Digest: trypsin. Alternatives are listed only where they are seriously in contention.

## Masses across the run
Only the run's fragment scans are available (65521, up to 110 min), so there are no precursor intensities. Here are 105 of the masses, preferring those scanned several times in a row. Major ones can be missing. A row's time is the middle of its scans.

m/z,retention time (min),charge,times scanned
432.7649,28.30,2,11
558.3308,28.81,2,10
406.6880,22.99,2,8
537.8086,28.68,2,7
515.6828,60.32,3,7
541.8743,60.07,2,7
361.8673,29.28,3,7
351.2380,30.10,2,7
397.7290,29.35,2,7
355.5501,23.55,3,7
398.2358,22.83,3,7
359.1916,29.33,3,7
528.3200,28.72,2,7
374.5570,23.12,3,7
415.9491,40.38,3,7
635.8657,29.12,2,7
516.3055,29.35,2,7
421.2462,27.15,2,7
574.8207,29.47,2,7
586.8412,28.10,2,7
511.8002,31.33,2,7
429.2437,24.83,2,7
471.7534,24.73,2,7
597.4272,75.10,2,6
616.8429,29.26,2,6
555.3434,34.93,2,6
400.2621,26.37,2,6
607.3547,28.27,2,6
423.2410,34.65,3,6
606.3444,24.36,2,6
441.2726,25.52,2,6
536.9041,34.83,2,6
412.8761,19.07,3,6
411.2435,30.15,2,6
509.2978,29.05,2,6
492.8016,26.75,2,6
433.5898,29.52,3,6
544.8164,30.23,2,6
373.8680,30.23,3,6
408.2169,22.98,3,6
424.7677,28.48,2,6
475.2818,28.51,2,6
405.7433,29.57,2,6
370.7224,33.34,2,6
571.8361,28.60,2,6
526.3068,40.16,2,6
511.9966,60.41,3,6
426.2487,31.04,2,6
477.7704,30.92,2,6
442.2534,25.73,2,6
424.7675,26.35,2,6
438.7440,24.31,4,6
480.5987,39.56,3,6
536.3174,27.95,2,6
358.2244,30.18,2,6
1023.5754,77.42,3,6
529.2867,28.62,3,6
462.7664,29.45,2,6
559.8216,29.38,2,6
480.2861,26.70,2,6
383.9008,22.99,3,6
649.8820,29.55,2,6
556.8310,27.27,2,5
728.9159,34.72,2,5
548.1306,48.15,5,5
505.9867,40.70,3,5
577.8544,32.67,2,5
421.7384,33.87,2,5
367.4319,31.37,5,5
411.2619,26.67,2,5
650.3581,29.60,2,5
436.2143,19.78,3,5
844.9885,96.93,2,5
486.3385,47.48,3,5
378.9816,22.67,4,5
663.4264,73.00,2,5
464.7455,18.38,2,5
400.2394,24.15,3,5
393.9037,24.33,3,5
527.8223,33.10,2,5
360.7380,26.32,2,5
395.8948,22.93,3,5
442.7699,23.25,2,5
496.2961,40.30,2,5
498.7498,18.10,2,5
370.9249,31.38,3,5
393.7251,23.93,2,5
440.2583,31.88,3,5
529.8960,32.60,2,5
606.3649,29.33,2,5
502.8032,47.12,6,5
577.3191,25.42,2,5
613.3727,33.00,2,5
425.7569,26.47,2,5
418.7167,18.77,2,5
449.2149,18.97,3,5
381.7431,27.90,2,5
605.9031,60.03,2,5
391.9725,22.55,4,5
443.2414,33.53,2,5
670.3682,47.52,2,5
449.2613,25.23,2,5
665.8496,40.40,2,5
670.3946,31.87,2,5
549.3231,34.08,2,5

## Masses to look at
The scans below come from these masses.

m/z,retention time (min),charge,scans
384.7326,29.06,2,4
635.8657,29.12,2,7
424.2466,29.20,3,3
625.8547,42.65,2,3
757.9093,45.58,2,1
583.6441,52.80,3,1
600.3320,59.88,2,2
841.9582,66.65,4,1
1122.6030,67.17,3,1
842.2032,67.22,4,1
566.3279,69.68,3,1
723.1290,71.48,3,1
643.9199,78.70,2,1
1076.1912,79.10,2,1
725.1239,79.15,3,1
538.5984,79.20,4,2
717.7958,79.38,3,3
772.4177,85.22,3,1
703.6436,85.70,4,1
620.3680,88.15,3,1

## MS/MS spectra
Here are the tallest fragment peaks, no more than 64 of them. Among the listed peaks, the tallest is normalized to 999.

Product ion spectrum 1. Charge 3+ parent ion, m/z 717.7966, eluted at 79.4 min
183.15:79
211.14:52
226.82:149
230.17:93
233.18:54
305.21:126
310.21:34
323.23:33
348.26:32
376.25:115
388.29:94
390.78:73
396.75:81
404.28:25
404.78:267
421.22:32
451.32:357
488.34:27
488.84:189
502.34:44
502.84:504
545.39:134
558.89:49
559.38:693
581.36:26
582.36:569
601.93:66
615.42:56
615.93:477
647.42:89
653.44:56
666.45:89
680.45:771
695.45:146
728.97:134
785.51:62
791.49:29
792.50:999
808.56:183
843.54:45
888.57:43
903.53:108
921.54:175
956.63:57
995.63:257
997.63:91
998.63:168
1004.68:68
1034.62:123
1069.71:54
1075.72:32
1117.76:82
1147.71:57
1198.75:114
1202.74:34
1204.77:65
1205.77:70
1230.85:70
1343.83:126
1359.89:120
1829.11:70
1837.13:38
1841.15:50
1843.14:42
Proposed sequence: [TMTpro]-AK[TMTpro]PVLLEPIMK[TMTpro]
Certainty: near certain
Interpreted peaks: y1 +K[TMTpro] = 451.32 | y2 +M = 582.36 | y3 +I = 695.45 | y4 +P = 792.50 | y4++ = 396.75 | y5 +E = 921.54 | y6 +L = 1034.62 | y7 +L = 1147.71 | y9 +PV = 1343.83 | y10++ +K[TMTpro] = 888.57 | b1 +[TMTpro]-A = 376.25 | b2 +K[TMTpro] = 808.56 | b2++ = 404.78 | b4 +PV = 1004.68 | b4++ = 502.84 | b5 +L = 1117.76 | b5++ = 559.38 | b6 +L = 1230.85 | b6++ = 615.93 | b7 +E = 1359.89 | b7++ = 680.45 | b8++ +P = 728.97 | b9++ +I = 785.51 | y5-H2O = 903.53 | a1 = 348.26 | int(PI-CO) = 183.15 | int(PI) = 211.14 | int(PVL) = 310.21 | whole tag = 305.21

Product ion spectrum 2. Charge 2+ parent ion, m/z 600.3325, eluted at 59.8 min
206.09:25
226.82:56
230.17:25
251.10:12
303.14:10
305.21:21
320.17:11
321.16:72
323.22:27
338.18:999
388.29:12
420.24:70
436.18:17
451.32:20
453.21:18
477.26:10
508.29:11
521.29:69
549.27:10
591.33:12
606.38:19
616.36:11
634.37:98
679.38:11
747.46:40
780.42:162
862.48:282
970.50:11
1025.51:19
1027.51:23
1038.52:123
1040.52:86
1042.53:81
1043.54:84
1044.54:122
Proposed sequence: [TMTpro]-DTLLDYR
Certainty: near certain
Interpreted peaks: y2 +YR = 338.18 | y3 +D = 453.21 | y5 +LL = 679.38 | y6 +T = 780.42 | b1 +[TMTpro]-D = 420.24 | b2 +T = 521.29 | b3 +L = 634.37 | b4 +L = 747.46 | b5 +D = 862.48 | y2-H2O = 320.17 | y2-NH3 = 321.16 | y3-NH3 = 436.18 | y4-NH3 = 549.27 | b3-H2O = 616.36 | a3 = 606.38 | p-H2O++ = 591.33 | whole tag = 305.21

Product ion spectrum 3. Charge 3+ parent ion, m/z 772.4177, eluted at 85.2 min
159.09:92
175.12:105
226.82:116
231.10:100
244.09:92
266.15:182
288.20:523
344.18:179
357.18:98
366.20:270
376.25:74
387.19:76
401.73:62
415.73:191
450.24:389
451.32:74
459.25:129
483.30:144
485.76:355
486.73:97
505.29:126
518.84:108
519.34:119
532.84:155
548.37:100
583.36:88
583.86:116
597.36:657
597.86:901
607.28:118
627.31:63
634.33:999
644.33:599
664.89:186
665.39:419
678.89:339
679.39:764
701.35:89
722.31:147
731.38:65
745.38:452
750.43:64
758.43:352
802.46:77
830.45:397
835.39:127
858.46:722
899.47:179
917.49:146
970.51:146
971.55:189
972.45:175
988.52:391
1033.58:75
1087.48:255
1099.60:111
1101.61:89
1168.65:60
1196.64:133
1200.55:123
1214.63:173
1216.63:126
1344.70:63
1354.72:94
Proposed sequence: [TMTpro]-AEEPVSAIDQILTPSGDIR
Certainty: near certain
Interpreted peaks: y1 +R = 175.12 | y2 +I = 288.20 | y6 = 644.33 | y7 +T = 745.38 | y8 +L = 858.46 | y9 +I = 971.55 | y10 +Q = 1099.60 | y11 +D = 1214.63 | b1 +[TMTpro]-A = 376.25 | b2 +E = 505.29 | b3 +E = 634.33 | b4 +P = 731.38 | b5 +V = 830.45 | b6 +S = 917.49 | b7 +A = 988.52 | b8 +I = 1101.61 | b9 +D = 1216.63 | b10 +Q = 1344.70 | y6-NH3 = 627.31 | b6-H2O = 899.47 | a5 = 802.46 | int(DQ) = 244.09 | int(IDQ) = 357.18 | int(SAID) = 387.19

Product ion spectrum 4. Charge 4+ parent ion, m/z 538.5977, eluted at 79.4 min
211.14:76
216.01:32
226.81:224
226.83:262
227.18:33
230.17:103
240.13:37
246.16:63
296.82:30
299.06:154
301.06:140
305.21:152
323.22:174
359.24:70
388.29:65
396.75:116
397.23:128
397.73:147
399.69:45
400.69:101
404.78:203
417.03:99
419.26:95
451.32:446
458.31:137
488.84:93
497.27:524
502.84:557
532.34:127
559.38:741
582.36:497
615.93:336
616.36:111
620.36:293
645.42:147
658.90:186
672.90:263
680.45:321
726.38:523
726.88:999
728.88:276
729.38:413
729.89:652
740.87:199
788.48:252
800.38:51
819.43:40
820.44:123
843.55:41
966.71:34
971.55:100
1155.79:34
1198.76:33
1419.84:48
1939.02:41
The same neutral mass as scan 1, at another charge and at about the same time. Shared peaks include that scan's b2++, b4++, b5++, b6++, b7++, y1, y2 and y4++.
Proposed sequence: [TMTpro]-AK[TMTpro]PVLLEPIMK[TMTpro]
Certainty: near certain
Interpreted peaks: y1 +K[TMTpro] = 451.32 | y2 +M = 582.36 | y4++ +PI = 396.75 | b2++ +[TMTpro]-AK[TMTpro] = 404.78 | b4++ +PV = 502.84 | b5++ +L = 559.38 | b6++ +L = 615.93 | b7++ +E = 680.45 | whole tag = 305.21

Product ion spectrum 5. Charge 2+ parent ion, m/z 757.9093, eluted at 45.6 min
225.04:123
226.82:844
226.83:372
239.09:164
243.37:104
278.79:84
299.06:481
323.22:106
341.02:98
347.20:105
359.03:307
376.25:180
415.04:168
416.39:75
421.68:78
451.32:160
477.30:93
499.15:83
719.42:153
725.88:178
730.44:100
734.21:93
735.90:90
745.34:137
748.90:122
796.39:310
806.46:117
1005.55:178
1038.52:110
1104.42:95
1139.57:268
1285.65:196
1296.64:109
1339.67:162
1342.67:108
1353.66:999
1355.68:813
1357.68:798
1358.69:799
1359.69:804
Proposed sequence: [TMTpro]-ATLESAQYTAR
Certainty: very likely
Interpreted peaks: y3 +TAR = 347.20 | y7 = 796.39 | y9 +LE = 1038.52 | y10 +T = 1139.57 | b1 +[TMTpro]-A = 376.25 | b2 +T = 477.30 | b4 +LE = 719.42 | b5 +S = 806.46 | b7 +AQ = 1005.55 | p-H2O++ = 748.90

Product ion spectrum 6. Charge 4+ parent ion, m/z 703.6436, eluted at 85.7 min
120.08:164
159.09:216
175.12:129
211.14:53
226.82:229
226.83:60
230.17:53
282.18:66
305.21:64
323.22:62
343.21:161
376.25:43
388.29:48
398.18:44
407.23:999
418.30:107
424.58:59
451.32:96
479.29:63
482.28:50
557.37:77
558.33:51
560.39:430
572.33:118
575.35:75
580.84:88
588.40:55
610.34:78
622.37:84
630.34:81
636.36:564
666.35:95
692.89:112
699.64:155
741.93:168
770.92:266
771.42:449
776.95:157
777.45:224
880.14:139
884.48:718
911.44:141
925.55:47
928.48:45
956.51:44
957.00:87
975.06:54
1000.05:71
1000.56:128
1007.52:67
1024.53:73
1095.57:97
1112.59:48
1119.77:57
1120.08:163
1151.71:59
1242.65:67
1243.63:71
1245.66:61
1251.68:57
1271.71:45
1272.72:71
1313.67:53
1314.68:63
Proposed sequence: [TMTpro]-LRPQTGWQPLAFALDWQRPAR
Certainty: near certain
Interpreted peaks: y1 +R = 175.12 | y3 +PA = 343.21 | y6++ +WQR = 407.23 | y7 +D = 928.48 | y9 +AL = 1112.59 | y10++ +F = 630.34 | y13++ +PLA = 770.92 | y16++ +GWQ = 956.51 | b1 +[TMTpro]-L = 418.30 | b6++ = 479.29 | b7++ +W = 572.33 | b8 +Q = 1271.71 | b8++ = 636.36 | b11++ +PLA = 776.95 | b15++ = 1000.05 | y4-NH3 = 482.28 | y5-NH3 = 610.34 | y7-NH3 = 911.44 | y8-NH3 = 1024.53 | y9-NH3 = 1095.57 | y10-NH3 = 1242.65 | y11-NH3 = 1313.67 | b2-NH3 = 557.37 | int(PL) = 211.14 | int(PLA) = 282.18 | Imm-F = 120.08 | Imm-W = 159.09 | whole tag = 305.21 | y13++ 13C = 771.42 | b11++ 13C = 777.45 | y16++ 13C = 957.00 | b15++ 13C = 1000.56 | y11-NH3 13C = 1314.68

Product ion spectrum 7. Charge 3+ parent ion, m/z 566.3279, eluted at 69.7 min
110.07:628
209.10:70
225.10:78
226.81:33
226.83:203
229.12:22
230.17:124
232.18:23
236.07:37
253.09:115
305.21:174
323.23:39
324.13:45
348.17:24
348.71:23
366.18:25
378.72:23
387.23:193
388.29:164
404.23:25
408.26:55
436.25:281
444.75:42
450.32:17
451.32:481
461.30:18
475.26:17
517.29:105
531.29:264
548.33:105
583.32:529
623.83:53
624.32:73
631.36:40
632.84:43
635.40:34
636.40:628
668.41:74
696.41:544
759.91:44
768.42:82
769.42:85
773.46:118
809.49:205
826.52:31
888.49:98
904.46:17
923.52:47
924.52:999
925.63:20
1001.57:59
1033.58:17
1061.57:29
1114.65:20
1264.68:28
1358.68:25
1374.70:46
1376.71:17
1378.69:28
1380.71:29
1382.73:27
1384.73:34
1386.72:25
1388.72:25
Proposed sequence: [TMTpro]-MFLLDHANK[TMTpro]
Certainty: near certain
Interpreted peaks: y1 +K[TMTpro] = 451.32 | y3 +AN = 636.40 | y4 +H = 773.46 | y4++ = 387.23 | y5 +D = 888.49 | y5++ = 444.75 | y6 +L = 1001.57 | y7 +L = 1114.65 | y8++ +F = 631.36 | b1 +[TMTpro]-M = 436.25 | b2 +F = 583.32 | b3 +L = 696.41 | b4 +L = 809.49 | b5 +D = 924.52 | b6 +H = 1061.57 | b6++ = 531.29 | b8++ +AN = 623.83 | y2-NH3 = 548.33 | y4-NH3++ = 378.72 | a1 = 408.26 | a3 = 668.41 | a6 = 1033.58 | int(HA) = 209.10 | int(DH-CO) = 225.10 | int(LD) = 229.12 | int(DH) = 253.09 | int(DHA) = 324.13 | int(LDH) = 366.18 | Imm-H = 110.07 | whole tag = 305.21

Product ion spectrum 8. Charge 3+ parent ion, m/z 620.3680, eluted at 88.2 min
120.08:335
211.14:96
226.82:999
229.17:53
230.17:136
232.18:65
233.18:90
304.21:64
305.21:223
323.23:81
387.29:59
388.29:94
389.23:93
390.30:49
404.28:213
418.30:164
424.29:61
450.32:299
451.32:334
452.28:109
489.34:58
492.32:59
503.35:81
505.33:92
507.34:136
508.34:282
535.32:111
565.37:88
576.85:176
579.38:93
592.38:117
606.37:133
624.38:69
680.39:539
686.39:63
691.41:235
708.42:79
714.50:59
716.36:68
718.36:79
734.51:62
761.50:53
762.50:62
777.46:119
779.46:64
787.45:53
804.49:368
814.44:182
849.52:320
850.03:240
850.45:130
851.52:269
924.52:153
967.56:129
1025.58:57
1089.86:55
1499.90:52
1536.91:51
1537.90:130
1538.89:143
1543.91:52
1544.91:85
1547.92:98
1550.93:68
Proposed sequence: [TMTpro]-SLWLYLAEQK[TMTpro]
Certainty: very likely
Interpreted peaks: y1 +K[TMTpro] = 451.32 | y2 +Q = 579.38 | y3 +E = 708.42 | y4 +A = 779.46 | b2 +[TMTpro]-SL = 505.33 | b3 +W = 691.41 | b4 +L = 804.49 | b5 +Y = 967.56 | whole tag = 305.21

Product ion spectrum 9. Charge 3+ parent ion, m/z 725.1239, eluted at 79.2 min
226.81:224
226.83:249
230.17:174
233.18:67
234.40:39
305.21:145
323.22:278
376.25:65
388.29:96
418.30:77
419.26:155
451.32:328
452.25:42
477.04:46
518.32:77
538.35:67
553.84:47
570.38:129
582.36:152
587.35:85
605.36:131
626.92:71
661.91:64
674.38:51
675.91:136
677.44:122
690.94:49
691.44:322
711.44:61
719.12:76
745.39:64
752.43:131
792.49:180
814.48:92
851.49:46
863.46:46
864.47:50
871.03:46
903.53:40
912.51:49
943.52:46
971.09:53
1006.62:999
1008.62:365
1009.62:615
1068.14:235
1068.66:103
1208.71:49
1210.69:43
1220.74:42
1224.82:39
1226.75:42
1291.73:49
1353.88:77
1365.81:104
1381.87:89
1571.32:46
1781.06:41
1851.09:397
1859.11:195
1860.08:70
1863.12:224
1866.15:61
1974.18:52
Compared with scan 1, this peptide measures about 21.98 Da heavier. Shared peaks include scan 1's b1, y1, y2 and y4. Shifted by that mass, divided by the ion's charge: that scan's b7 to 1381.87, b7++ to 691.44, y5 to 943.52, y9 to 1365.81.
Proposed sequence: [TMTpro]-AK[TMTpro]PVLLEPIMK[TMTpro], carrying a sodium ion in place of a proton (+21.982 Da) at an undetermined site
Certainty: very likely
Interpreted peaks: y1 +K[TMTpro] = 451.32 | y2 +M = 582.36 | y4 +PI = 792.49 | y5 +E[Cation:Na] = 943.52 | y9 = 1365.81 | b1 +[TMTpro]-A = 376.25 | b7 = 1381.87 | b7++ = 691.44 | a7 = 1353.88 | p-H2O+++ = 719.12 | whole tag = 305.21

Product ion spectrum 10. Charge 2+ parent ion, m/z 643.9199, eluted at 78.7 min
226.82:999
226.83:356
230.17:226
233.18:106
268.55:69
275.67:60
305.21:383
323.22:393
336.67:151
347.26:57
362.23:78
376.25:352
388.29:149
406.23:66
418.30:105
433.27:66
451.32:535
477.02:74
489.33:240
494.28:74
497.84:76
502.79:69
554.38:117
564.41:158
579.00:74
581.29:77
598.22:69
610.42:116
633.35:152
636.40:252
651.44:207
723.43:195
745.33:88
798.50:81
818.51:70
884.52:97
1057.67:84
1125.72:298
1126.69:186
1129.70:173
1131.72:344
Proposed sequence: unassigned

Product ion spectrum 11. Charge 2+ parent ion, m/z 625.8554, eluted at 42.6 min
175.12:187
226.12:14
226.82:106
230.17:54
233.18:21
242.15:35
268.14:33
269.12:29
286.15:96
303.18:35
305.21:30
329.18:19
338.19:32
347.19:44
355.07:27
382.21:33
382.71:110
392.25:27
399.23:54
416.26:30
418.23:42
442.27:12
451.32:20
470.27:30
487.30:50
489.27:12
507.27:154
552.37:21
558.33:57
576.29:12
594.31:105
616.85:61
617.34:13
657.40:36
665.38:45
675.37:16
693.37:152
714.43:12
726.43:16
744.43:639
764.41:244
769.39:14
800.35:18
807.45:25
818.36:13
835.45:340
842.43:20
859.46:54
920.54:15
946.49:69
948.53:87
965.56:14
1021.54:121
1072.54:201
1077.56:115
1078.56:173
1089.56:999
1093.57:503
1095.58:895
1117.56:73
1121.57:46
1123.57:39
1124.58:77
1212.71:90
Proposed sequence: [TMTpro]-SDSVAALQR
Certainty: near certain
Interpreted peaks: y1 +R = 175.12 | y2 +Q = 303.18 | y3 +L = 416.26 | y4 +A = 487.30 | y5 +A = 558.33 | y6 +V = 657.40 | y7 +S = 744.43 | y8 +D = 859.46 | b1 +[TMTpro]-S = 392.25 | b2 +D = 507.27 | b3 +S = 594.31 | b4 +V = 693.37 | b5 +A = 764.41 | b6 +A = 835.45 | b7 +L = 948.53 | y2-NH3 = 286.15 | y3-NH3 = 399.23 | y4-NH3 = 470.27 | y7-H2O = 726.43 | y8-NH3 = 842.43 | b3-H2O = 576.29 | b4-H2O = 675.37 | a4 = 665.38 | a6 = 807.45 | a7 = 920.54 | p-H2O++ = 616.85 | p-NH3++ = 617.34 | int(VAA) = 242.15 | int(SVAA) = 329.18 | whole tag = 305.21

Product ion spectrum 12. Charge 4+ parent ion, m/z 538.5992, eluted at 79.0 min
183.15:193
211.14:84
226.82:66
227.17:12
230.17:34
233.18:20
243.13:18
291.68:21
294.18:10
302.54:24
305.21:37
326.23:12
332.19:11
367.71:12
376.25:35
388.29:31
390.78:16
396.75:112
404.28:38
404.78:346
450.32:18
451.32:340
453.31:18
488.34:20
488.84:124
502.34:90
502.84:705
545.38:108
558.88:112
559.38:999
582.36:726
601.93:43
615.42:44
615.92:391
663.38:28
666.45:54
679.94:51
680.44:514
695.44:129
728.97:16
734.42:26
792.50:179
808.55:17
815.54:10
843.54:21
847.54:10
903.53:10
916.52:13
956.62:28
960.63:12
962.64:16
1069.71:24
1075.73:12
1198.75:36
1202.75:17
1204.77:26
The same neutral mass as scan 1, at another charge and at about the same time. The peaks in common include that scan's b6++, b7++, b8++, y1, y2, y3, y4 and y4++.
Proposed sequence: [TMTpro]-AK[TMTpro]PVLLEPIMK[TMTpro]
Certainty: near certain
Interpreted peaks: y1 +K[TMTpro] = 451.32 | y2 +M = 582.36 | y2++ = 291.68 | y3 +I = 695.44 | y4 +P = 792.50 | y4++ = 396.75 | b1 +[TMTpro]-A = 376.25 | b2 +K[TMTpro] = 808.55 | b2++ = 404.78 | b3++ +P = 453.31 | b4++ +V = 502.84 | b5++ +L = 559.38 | b6++ +L = 615.92 | b7++ +E = 680.44 | b8++ +P = 728.97 | y5-H2O = 903.53 | int(PI-CO) = 183.15 | int(PI) = 211.14 | int(LL) = 227.17 | int(LE) = 243.13 | whole tag = 305.21

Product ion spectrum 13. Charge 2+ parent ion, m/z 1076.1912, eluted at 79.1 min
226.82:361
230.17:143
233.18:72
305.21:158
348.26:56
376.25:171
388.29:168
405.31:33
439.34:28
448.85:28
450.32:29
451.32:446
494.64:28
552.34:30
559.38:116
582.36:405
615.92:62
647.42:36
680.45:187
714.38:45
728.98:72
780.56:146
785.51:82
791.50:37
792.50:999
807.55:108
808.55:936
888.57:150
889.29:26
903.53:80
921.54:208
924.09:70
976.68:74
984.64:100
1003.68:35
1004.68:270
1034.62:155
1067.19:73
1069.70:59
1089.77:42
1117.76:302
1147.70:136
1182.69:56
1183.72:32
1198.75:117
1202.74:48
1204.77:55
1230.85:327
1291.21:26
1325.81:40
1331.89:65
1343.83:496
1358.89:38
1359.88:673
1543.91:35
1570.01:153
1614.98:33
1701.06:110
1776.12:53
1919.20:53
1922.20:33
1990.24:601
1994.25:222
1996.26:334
Same neutral mass as scan 1, at another charge and at about the same time. The peaks in common include that scan's y1, y2, y4, y5, y6, y7, y9 and y10++.
Proposed sequence: [TMTpro]-AK[TMTpro]PVLLEPIMK[TMTpro]
Certainty: near certain
Interpreted peaks: y1 +K[TMTpro] = 451.32 | y2 +M = 582.36 | y4 +PI = 792.50 | y5 +E = 921.54 | y6 +L = 1034.62 | y7 +L = 1147.70 | y9 +PV = 1343.83 | y10 +K[TMTpro] = 1776.12 | y10++ = 888.57 | b1 +[TMTpro]-A = 376.25 | b2 +K[TMTpro] = 808.55 | b4 +PV = 1004.68 | b5 +L = 1117.76 | b5++ = 559.38 | b6 +L = 1230.85 | b6++ = 615.92 | b7 +E = 1359.88 | b7++ = 680.45 | b8++ +P = 728.98 | b9 +I = 1570.01 | b9++ = 785.51 | b10 +M = 1701.06 | y5-H2O = 903.53 | y9-H2O = 1325.81 | a1 = 348.26 | a2 = 780.56 | a4 = 976.68 | a5 = 1089.77 | a7 = 1331.89 | p-H2O++ = 1067.19 | int(PVLLE) = 552.34 | whole tag = 305.21

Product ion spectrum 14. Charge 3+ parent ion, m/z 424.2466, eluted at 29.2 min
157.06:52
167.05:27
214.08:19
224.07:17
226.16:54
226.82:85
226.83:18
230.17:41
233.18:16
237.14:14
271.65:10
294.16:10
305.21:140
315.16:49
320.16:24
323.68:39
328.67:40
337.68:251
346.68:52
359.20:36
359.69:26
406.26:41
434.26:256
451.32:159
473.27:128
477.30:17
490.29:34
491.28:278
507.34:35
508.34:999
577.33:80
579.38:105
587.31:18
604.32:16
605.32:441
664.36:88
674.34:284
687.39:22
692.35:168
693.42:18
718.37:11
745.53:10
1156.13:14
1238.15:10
Proposed sequence: [TMTpro]-EGNSAGK[TMTpro]
Certainty: near certain
Interpreted peaks: y1 +K[TMTpro] = 451.32 | y1++ = 226.16 | y2 +G = 508.34 | y3 +A = 579.38 | b1 +[TMTpro]-E = 434.26 | b2 +G = 491.28 | b3 +N = 605.32 | b4 +S = 692.35 | b2-H2O = 473.27 | b3-H2O = 587.31 | b4-H2O = 674.34 | a1 = 406.26 | a3 = 577.33 | a4 = 664.36 | whole tag = 305.21

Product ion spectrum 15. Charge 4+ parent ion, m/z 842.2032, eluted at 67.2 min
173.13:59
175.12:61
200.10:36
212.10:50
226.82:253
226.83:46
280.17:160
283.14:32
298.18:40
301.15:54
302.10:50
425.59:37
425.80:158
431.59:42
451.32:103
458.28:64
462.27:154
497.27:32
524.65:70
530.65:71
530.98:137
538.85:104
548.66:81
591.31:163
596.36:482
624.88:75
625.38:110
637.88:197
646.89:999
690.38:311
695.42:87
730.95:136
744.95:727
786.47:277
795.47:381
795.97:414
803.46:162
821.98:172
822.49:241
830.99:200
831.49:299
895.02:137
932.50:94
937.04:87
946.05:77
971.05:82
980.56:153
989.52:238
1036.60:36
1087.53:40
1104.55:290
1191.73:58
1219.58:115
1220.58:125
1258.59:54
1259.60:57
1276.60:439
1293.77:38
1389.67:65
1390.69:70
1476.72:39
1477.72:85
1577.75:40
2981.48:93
Proposed sequence: [TMTpro]-K[TMTpro]LPEDTPVTAQTSIGDN[Deamidated]GEIVESTVR
Certainty: near certain
Interpreted peaks: y1 +R = 175.12 | y4 +STV = 462.27 | y5 +E = 591.31 | y6 +V = 690.38 | y7 +I = 803.46 | y8 +E = 932.50 | y9 +G = 989.52 | y10 +N[Deamidated] = 1104.55 | y11 +D = 1219.58 | y12 +G = 1276.60 | y13 +I = 1389.67 | y14 +S = 1476.72 | y15 +T = 1577.75 | y24++ = 1258.59 | b2++ +[TMTpro]-K[TMTpro]L = 425.80 | b4++ +PE = 538.85 | b5 +D = 1191.73 | b5++ = 596.36 | b6++ +T = 646.89 | b7++ +P = 695.42 | b8++ +V = 744.95 | b9++ +T = 795.47 | b10++ +A = 830.99 | b11++ +Q = 895.02 | y10-NH3 = 1087.53 | b6-H2O++ = 637.88 | b9-H2O++ = 786.47 | b10-H2O++ = 821.98 | b10-NH3++ = 822.49 | b13-NH3++ = 980.56 | b14-H2O++ = 1036.60 | int(AQ) = 200.10 | int(TPV-H2O) = 280.17 | int(TAQ-H2O) = 283.14 | int(TPV) = 298.18 | int(TAQ) = 301.15 | int(N[Deamidated]GE) = 302.10 | b9++ 13C = 795.97 | b10++ 13C = 831.49 | y11 13C = 1220.58 | y13 13C = 1390.69

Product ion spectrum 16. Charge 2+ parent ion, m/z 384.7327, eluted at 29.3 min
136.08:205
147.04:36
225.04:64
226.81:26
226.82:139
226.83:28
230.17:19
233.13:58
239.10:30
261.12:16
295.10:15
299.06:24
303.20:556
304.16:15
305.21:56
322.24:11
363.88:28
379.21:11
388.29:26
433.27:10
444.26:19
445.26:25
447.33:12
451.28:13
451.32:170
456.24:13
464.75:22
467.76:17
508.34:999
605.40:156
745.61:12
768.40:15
Proposed sequence: no peptide assigned

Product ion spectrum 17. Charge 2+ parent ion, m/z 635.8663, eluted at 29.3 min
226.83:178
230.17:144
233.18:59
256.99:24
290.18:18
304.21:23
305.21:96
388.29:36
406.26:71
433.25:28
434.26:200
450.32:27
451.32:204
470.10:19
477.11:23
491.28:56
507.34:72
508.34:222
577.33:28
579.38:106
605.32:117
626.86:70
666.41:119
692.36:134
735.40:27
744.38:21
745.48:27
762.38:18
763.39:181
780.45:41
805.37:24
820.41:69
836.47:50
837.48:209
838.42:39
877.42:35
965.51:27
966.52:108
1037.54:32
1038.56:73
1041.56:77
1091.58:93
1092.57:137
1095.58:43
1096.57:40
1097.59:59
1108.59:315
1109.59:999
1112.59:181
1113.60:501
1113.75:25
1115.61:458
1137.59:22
The same neutral mass as scan 14, in a different charge state and at about the same time. Recurring here: that scan's b1, b2, b3, b4, y1, y2 and y3.
Proposed sequence: [TMTpro]-EGNSAGK[TMTpro]
Certainty: near certain
Interpreted peaks: y1 +K[TMTpro] = 451.32 | y2 +G = 508.34 | y3 +A = 579.38 | y4 +S = 666.41 | y5 +N = 780.45 | y6 +G = 837.48 | b1 +[TMTpro]-E = 434.26 | b2 +G = 491.28 | b3 +N = 605.32 | b4 +S = 692.36 | b5 +A = 763.39 | b6 +G = 820.41 | a1 = 406.26 | a3 = 577.33 | a5 = 735.40 | p-H2O++ = 626.86 | whole tag = 305.21

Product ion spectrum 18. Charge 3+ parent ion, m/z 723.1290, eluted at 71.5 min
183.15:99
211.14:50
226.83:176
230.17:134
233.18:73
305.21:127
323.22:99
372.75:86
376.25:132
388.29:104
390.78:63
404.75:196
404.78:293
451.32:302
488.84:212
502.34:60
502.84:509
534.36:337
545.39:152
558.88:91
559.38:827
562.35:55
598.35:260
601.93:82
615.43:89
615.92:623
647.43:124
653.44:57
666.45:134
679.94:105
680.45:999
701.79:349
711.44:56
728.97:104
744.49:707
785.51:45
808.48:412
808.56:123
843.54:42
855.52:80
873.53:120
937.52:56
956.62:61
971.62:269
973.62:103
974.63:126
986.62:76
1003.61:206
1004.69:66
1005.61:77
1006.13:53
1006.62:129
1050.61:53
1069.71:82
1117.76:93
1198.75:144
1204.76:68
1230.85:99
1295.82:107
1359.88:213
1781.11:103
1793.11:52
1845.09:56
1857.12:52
Relative to scan 1, this peptide measures about 16.00 Da heavier. Recurring here: that scan's b5++, b6, b6++, b7, b7++, b8++, b9++ and y1. Moved by the same mass, divided by the ion's charge: that scan's y2 to 598.35, y3 to 711.44, y4++ to 404.75, y6 to 1050.61.
Proposed sequence: [TMTpro]-AK[TMTpro]PVLLEPIM[Oxidation]K[TMTpro]
Certainty: near certain
Interpreted peaks: y1 +K[TMTpro] = 451.32 | y2 +M[Oxidation] = 598.35 | y3 +I = 711.44 | y4++ +P = 404.75 | y6 +LE = 1050.61 | b1 +[TMTpro]-A = 376.25 | b2 +K[TMTpro] = 808.56 | b2++ = 404.78 | b4++ +PV = 502.84 | b5 +L = 1117.76 | b5++ = 559.38 | b6 +L = 1230.85 | b6++ = 615.92 | b7 +E = 1359.88 | b7++ = 680.45 | b8++ +P = 728.97 | b9++ +I = 785.51 | y2-CH4SO = 534.36 | y4-CH4SO = 744.49 | y4-CH4SO++ = 372.75 | y5-CH4SO = 873.53 | y6-CH4SO = 986.62 | y9-CH4SO = 1295.82 | p-CH4SO+++ = 701.79 | int(PI-CO) = 183.15 | int(PI) = 211.14 | whole tag = 305.21

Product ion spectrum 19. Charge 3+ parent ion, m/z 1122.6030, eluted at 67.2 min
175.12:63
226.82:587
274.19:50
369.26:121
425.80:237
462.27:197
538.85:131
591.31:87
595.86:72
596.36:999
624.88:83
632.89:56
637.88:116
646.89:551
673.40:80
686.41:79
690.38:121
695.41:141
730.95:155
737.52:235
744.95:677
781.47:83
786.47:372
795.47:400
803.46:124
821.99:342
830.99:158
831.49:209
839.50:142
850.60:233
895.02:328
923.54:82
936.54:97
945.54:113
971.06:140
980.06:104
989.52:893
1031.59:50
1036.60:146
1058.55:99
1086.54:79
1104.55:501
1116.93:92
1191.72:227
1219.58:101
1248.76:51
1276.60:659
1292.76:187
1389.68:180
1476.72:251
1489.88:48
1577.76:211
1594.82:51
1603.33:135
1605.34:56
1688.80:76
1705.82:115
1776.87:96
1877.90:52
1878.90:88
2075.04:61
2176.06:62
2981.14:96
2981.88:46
Same neutral mass as scan 15, at another charge and at about the same time. Shared peaks include scan 15's y7, y9, y10, y11, y12, y13, y14 and y15.
Proposed sequence: [TMTpro]-K[TMTpro]LPEDTPVTAQTSIGDN[Deamidated]GEIVESTVR
Certainty: near certain
Interpreted peaks: y1 +R = 175.12 | y2 +V = 274.19 | y4 +ST = 462.27 | y5 +E = 591.31 | y6 +V = 690.38 | y7 +I = 803.46 | y9 +GE = 989.52 | y10 +N[Deamidated] = 1104.55 | y11 +D = 1219.58 | y12 +G = 1276.60 | y13 +I = 1389.68 | y14 +S = 1476.72 | y15 +T = 1577.76 | y16 +Q = 1705.82 | y17 +A = 1776.87 | y18 +T = 1877.90 | b1 +[TMTpro]-K[TMTpro] = 737.52 | b1++ = 369.26 | b2 +L = 850.60 | b2++ = 425.80 | b4++ +PE = 538.85 | b5 +D = 1191.72 | b5++ = 596.36 | b6 +T = 1292.76 | b6++ = 646.89 | b7++ +P = 695.41 | b8++ +V = 744.95 | b9++ +T = 795.47 | b10++ +A = 830.99 | b11++ +Q = 895.02 | b12++ +T = 945.54 | y10-H2O = 1086.54 | y16-NH3 = 1688.80 | b6-H2O++ = 637.88 | b7-H2O++ = 686.41 | b9-H2O++ = 786.47 | b10-H2O++ = 821.99 | b12-H2O++ = 936.54 | b13-H2O++ = 980.06 | b14-H2O++ = 1036.60 | p-NH3+++ = 1116.93 | b10++ 13C = 831.49 | y18 13C = 1878.90

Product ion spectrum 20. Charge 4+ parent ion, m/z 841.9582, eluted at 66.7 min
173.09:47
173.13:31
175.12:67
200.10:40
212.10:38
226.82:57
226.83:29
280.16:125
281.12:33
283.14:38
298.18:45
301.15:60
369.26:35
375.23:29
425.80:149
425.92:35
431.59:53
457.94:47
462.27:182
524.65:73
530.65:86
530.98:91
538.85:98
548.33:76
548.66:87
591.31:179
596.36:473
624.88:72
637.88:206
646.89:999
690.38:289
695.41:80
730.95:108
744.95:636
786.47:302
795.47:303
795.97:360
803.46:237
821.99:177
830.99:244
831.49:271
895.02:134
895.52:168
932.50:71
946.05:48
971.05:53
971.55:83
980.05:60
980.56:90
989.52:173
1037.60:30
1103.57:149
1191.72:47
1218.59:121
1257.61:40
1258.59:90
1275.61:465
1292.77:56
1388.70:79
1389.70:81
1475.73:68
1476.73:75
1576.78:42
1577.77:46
Relative to scan 15, this peptide measures about 0.98 Da lighter. Shared peaks include scan 15's b11++, y1, y4, y5, y6, y7, y8 and y9. Shifted by that mass: that scan's y10 to 1103.57, y11 to 1218.59, y12 to 1275.61, y13 to 1388.70, y14 to 1475.73.
Proposed sequence: [TMTpro]-K[TMTpro]LPEDTPVTAQTSIGDNGEIVESTVR
Certainty: near certain
Interpreted peaks: y1 +R = 175.12 | y3 +TV = 375.23 | y4 +S = 462.27 | y5 +E = 591.31 | y6 +V = 690.38 | y7 +I = 803.46 | y8 +E = 932.50 | y9 +G = 989.52 | y10 +N = 1103.57 | y11 +D = 1218.59 | y12 +G = 1275.61 | y13 +I = 1388.70 | y14 +S = 1475.73 | y15 +T = 1576.78 | b1++ +[TMTpro]-K[TMTpro] = 369.26 | b2++ +L = 425.80 | b4++ +PE = 538.85 | b5 +D = 1191.72 | b5++ = 596.36 | b6 +T = 1292.77 | b6++ = 646.89 | b7++ +P = 695.41 | b8++ +V = 744.95 | b9++ +T = 795.47 | b10++ +A = 830.99 | b11++ +Q = 895.02 | y12-H2O = 1257.61 | y12-NH3 = 1258.59 | b6-H2O++ = 637.88 | b9-H2O++ = 786.47 | b10-H2O++ = 821.99 | b13-H2O++ = 980.05 | b13-NH3++ = 980.56 | int(TA) = 173.09 | int(AQ) = 200.10 | int(TPV-H2O) = 280.16 | int(TAQ-H2O) = 283.14 | int(TPV) = 298.18 | int(TAQ) = 301.15 | b9++ 13C = 795.97 | b10++ 13C = 831.49 | b11++ 13C = 895.52 | y13 13C = 1389.70 | y14 13C = 1476.73 | y15 13C = 1577.77

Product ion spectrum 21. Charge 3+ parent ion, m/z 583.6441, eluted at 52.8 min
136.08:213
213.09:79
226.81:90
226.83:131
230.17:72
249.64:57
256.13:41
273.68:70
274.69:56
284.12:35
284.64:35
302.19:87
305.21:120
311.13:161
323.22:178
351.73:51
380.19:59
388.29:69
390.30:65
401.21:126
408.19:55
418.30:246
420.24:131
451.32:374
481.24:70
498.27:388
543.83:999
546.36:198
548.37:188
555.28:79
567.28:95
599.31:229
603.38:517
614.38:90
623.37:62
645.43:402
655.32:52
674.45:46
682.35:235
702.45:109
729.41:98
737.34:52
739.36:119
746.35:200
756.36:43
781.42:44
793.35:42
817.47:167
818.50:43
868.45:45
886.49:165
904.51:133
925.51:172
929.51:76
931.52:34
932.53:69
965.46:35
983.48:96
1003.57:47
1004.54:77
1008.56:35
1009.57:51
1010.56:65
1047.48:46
Proposed sequence: [TMTpro]-LQGVDSVM[Oxidation]TPPER
Certainty: near certain
Interpreted peaks: y3 +PER = 401.21 | y4 +P = 498.27 | y4++ = 249.64 | y5 +T = 599.31 | y6 +M[Oxidation] = 746.35 | y9 +DSV = 1047.48 | b1 +[TMTpro]-L = 418.30 | b2 +Q = 546.36 | b3 +G = 603.38 | b4 +V = 702.45 | b5 +D = 817.47 | b6 +S = 904.51 | b7 +V = 1003.57 | y4-NH3 = 481.24 | y6-CH4SO = 682.35 | y7-CH4SO = 781.42 | y8-CH4SO = 868.45 | y9-CH4SO = 983.48 | b6-H2O = 886.49 | a1 = 390.30 | a4 = 674.45 | whole tag = 305.21

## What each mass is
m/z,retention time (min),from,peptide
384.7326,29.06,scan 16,unknown
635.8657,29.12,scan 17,[TMTpro]-EGNSAGK[TMTpro]
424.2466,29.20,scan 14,[TMTpro]-EGNSAGK[TMTpro]
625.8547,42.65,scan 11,[TMTpro]-SDSVAALQR
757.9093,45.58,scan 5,[TMTpro]-ATLESAQYTAR
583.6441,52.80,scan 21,[TMTpro]-LQGVDSVM[Oxidation]TPPER
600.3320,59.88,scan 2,[TMTpro]-DTLLDYR
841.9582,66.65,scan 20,[TMTpro]-K[TMTpro]LPEDTPVTAQTSIGDNGEIVESTVR
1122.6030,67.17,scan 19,[TMTpro]-K[TMTpro]LPEDTPVTAQTSIGDN[Deamidated]GEIVESTVR
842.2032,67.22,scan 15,[TMTpro]-K[TMTpro]LPEDTPVTAQTSIGDN[Deamidated]GEIVESTVR
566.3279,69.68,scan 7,[TMTpro]-MFLLDHANK[TMTpro]
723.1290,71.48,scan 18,[TMTpro]-AK[TMTpro]PVLLEPIM[Oxidation]K[TMTpro]
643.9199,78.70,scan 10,unknown
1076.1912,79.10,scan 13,[TMTpro]-AK[TMTpro]PVLLEPIMK[TMTpro]
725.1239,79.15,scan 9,"[TMTpro]-AK[TMTpro]PVLLEPIMK[TMTpro] and a sodium ion in place of a proton (+21.982 Da), position not fixed by the fragments"
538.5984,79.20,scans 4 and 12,[TMTpro]-AK[TMTpro]PVLLEPIMK[TMTpro]
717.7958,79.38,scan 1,[TMTpro]-AK[TMTpro]PVLLEPIMK[TMTpro]
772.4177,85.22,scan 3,[TMTpro]-AEEPVSAIDQILTPSGDIR
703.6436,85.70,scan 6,[TMTpro]-LRPQTGWQPLAFALDWQRPAR
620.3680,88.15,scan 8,[TMTpro]-SLWLYLAEQK[TMTpro]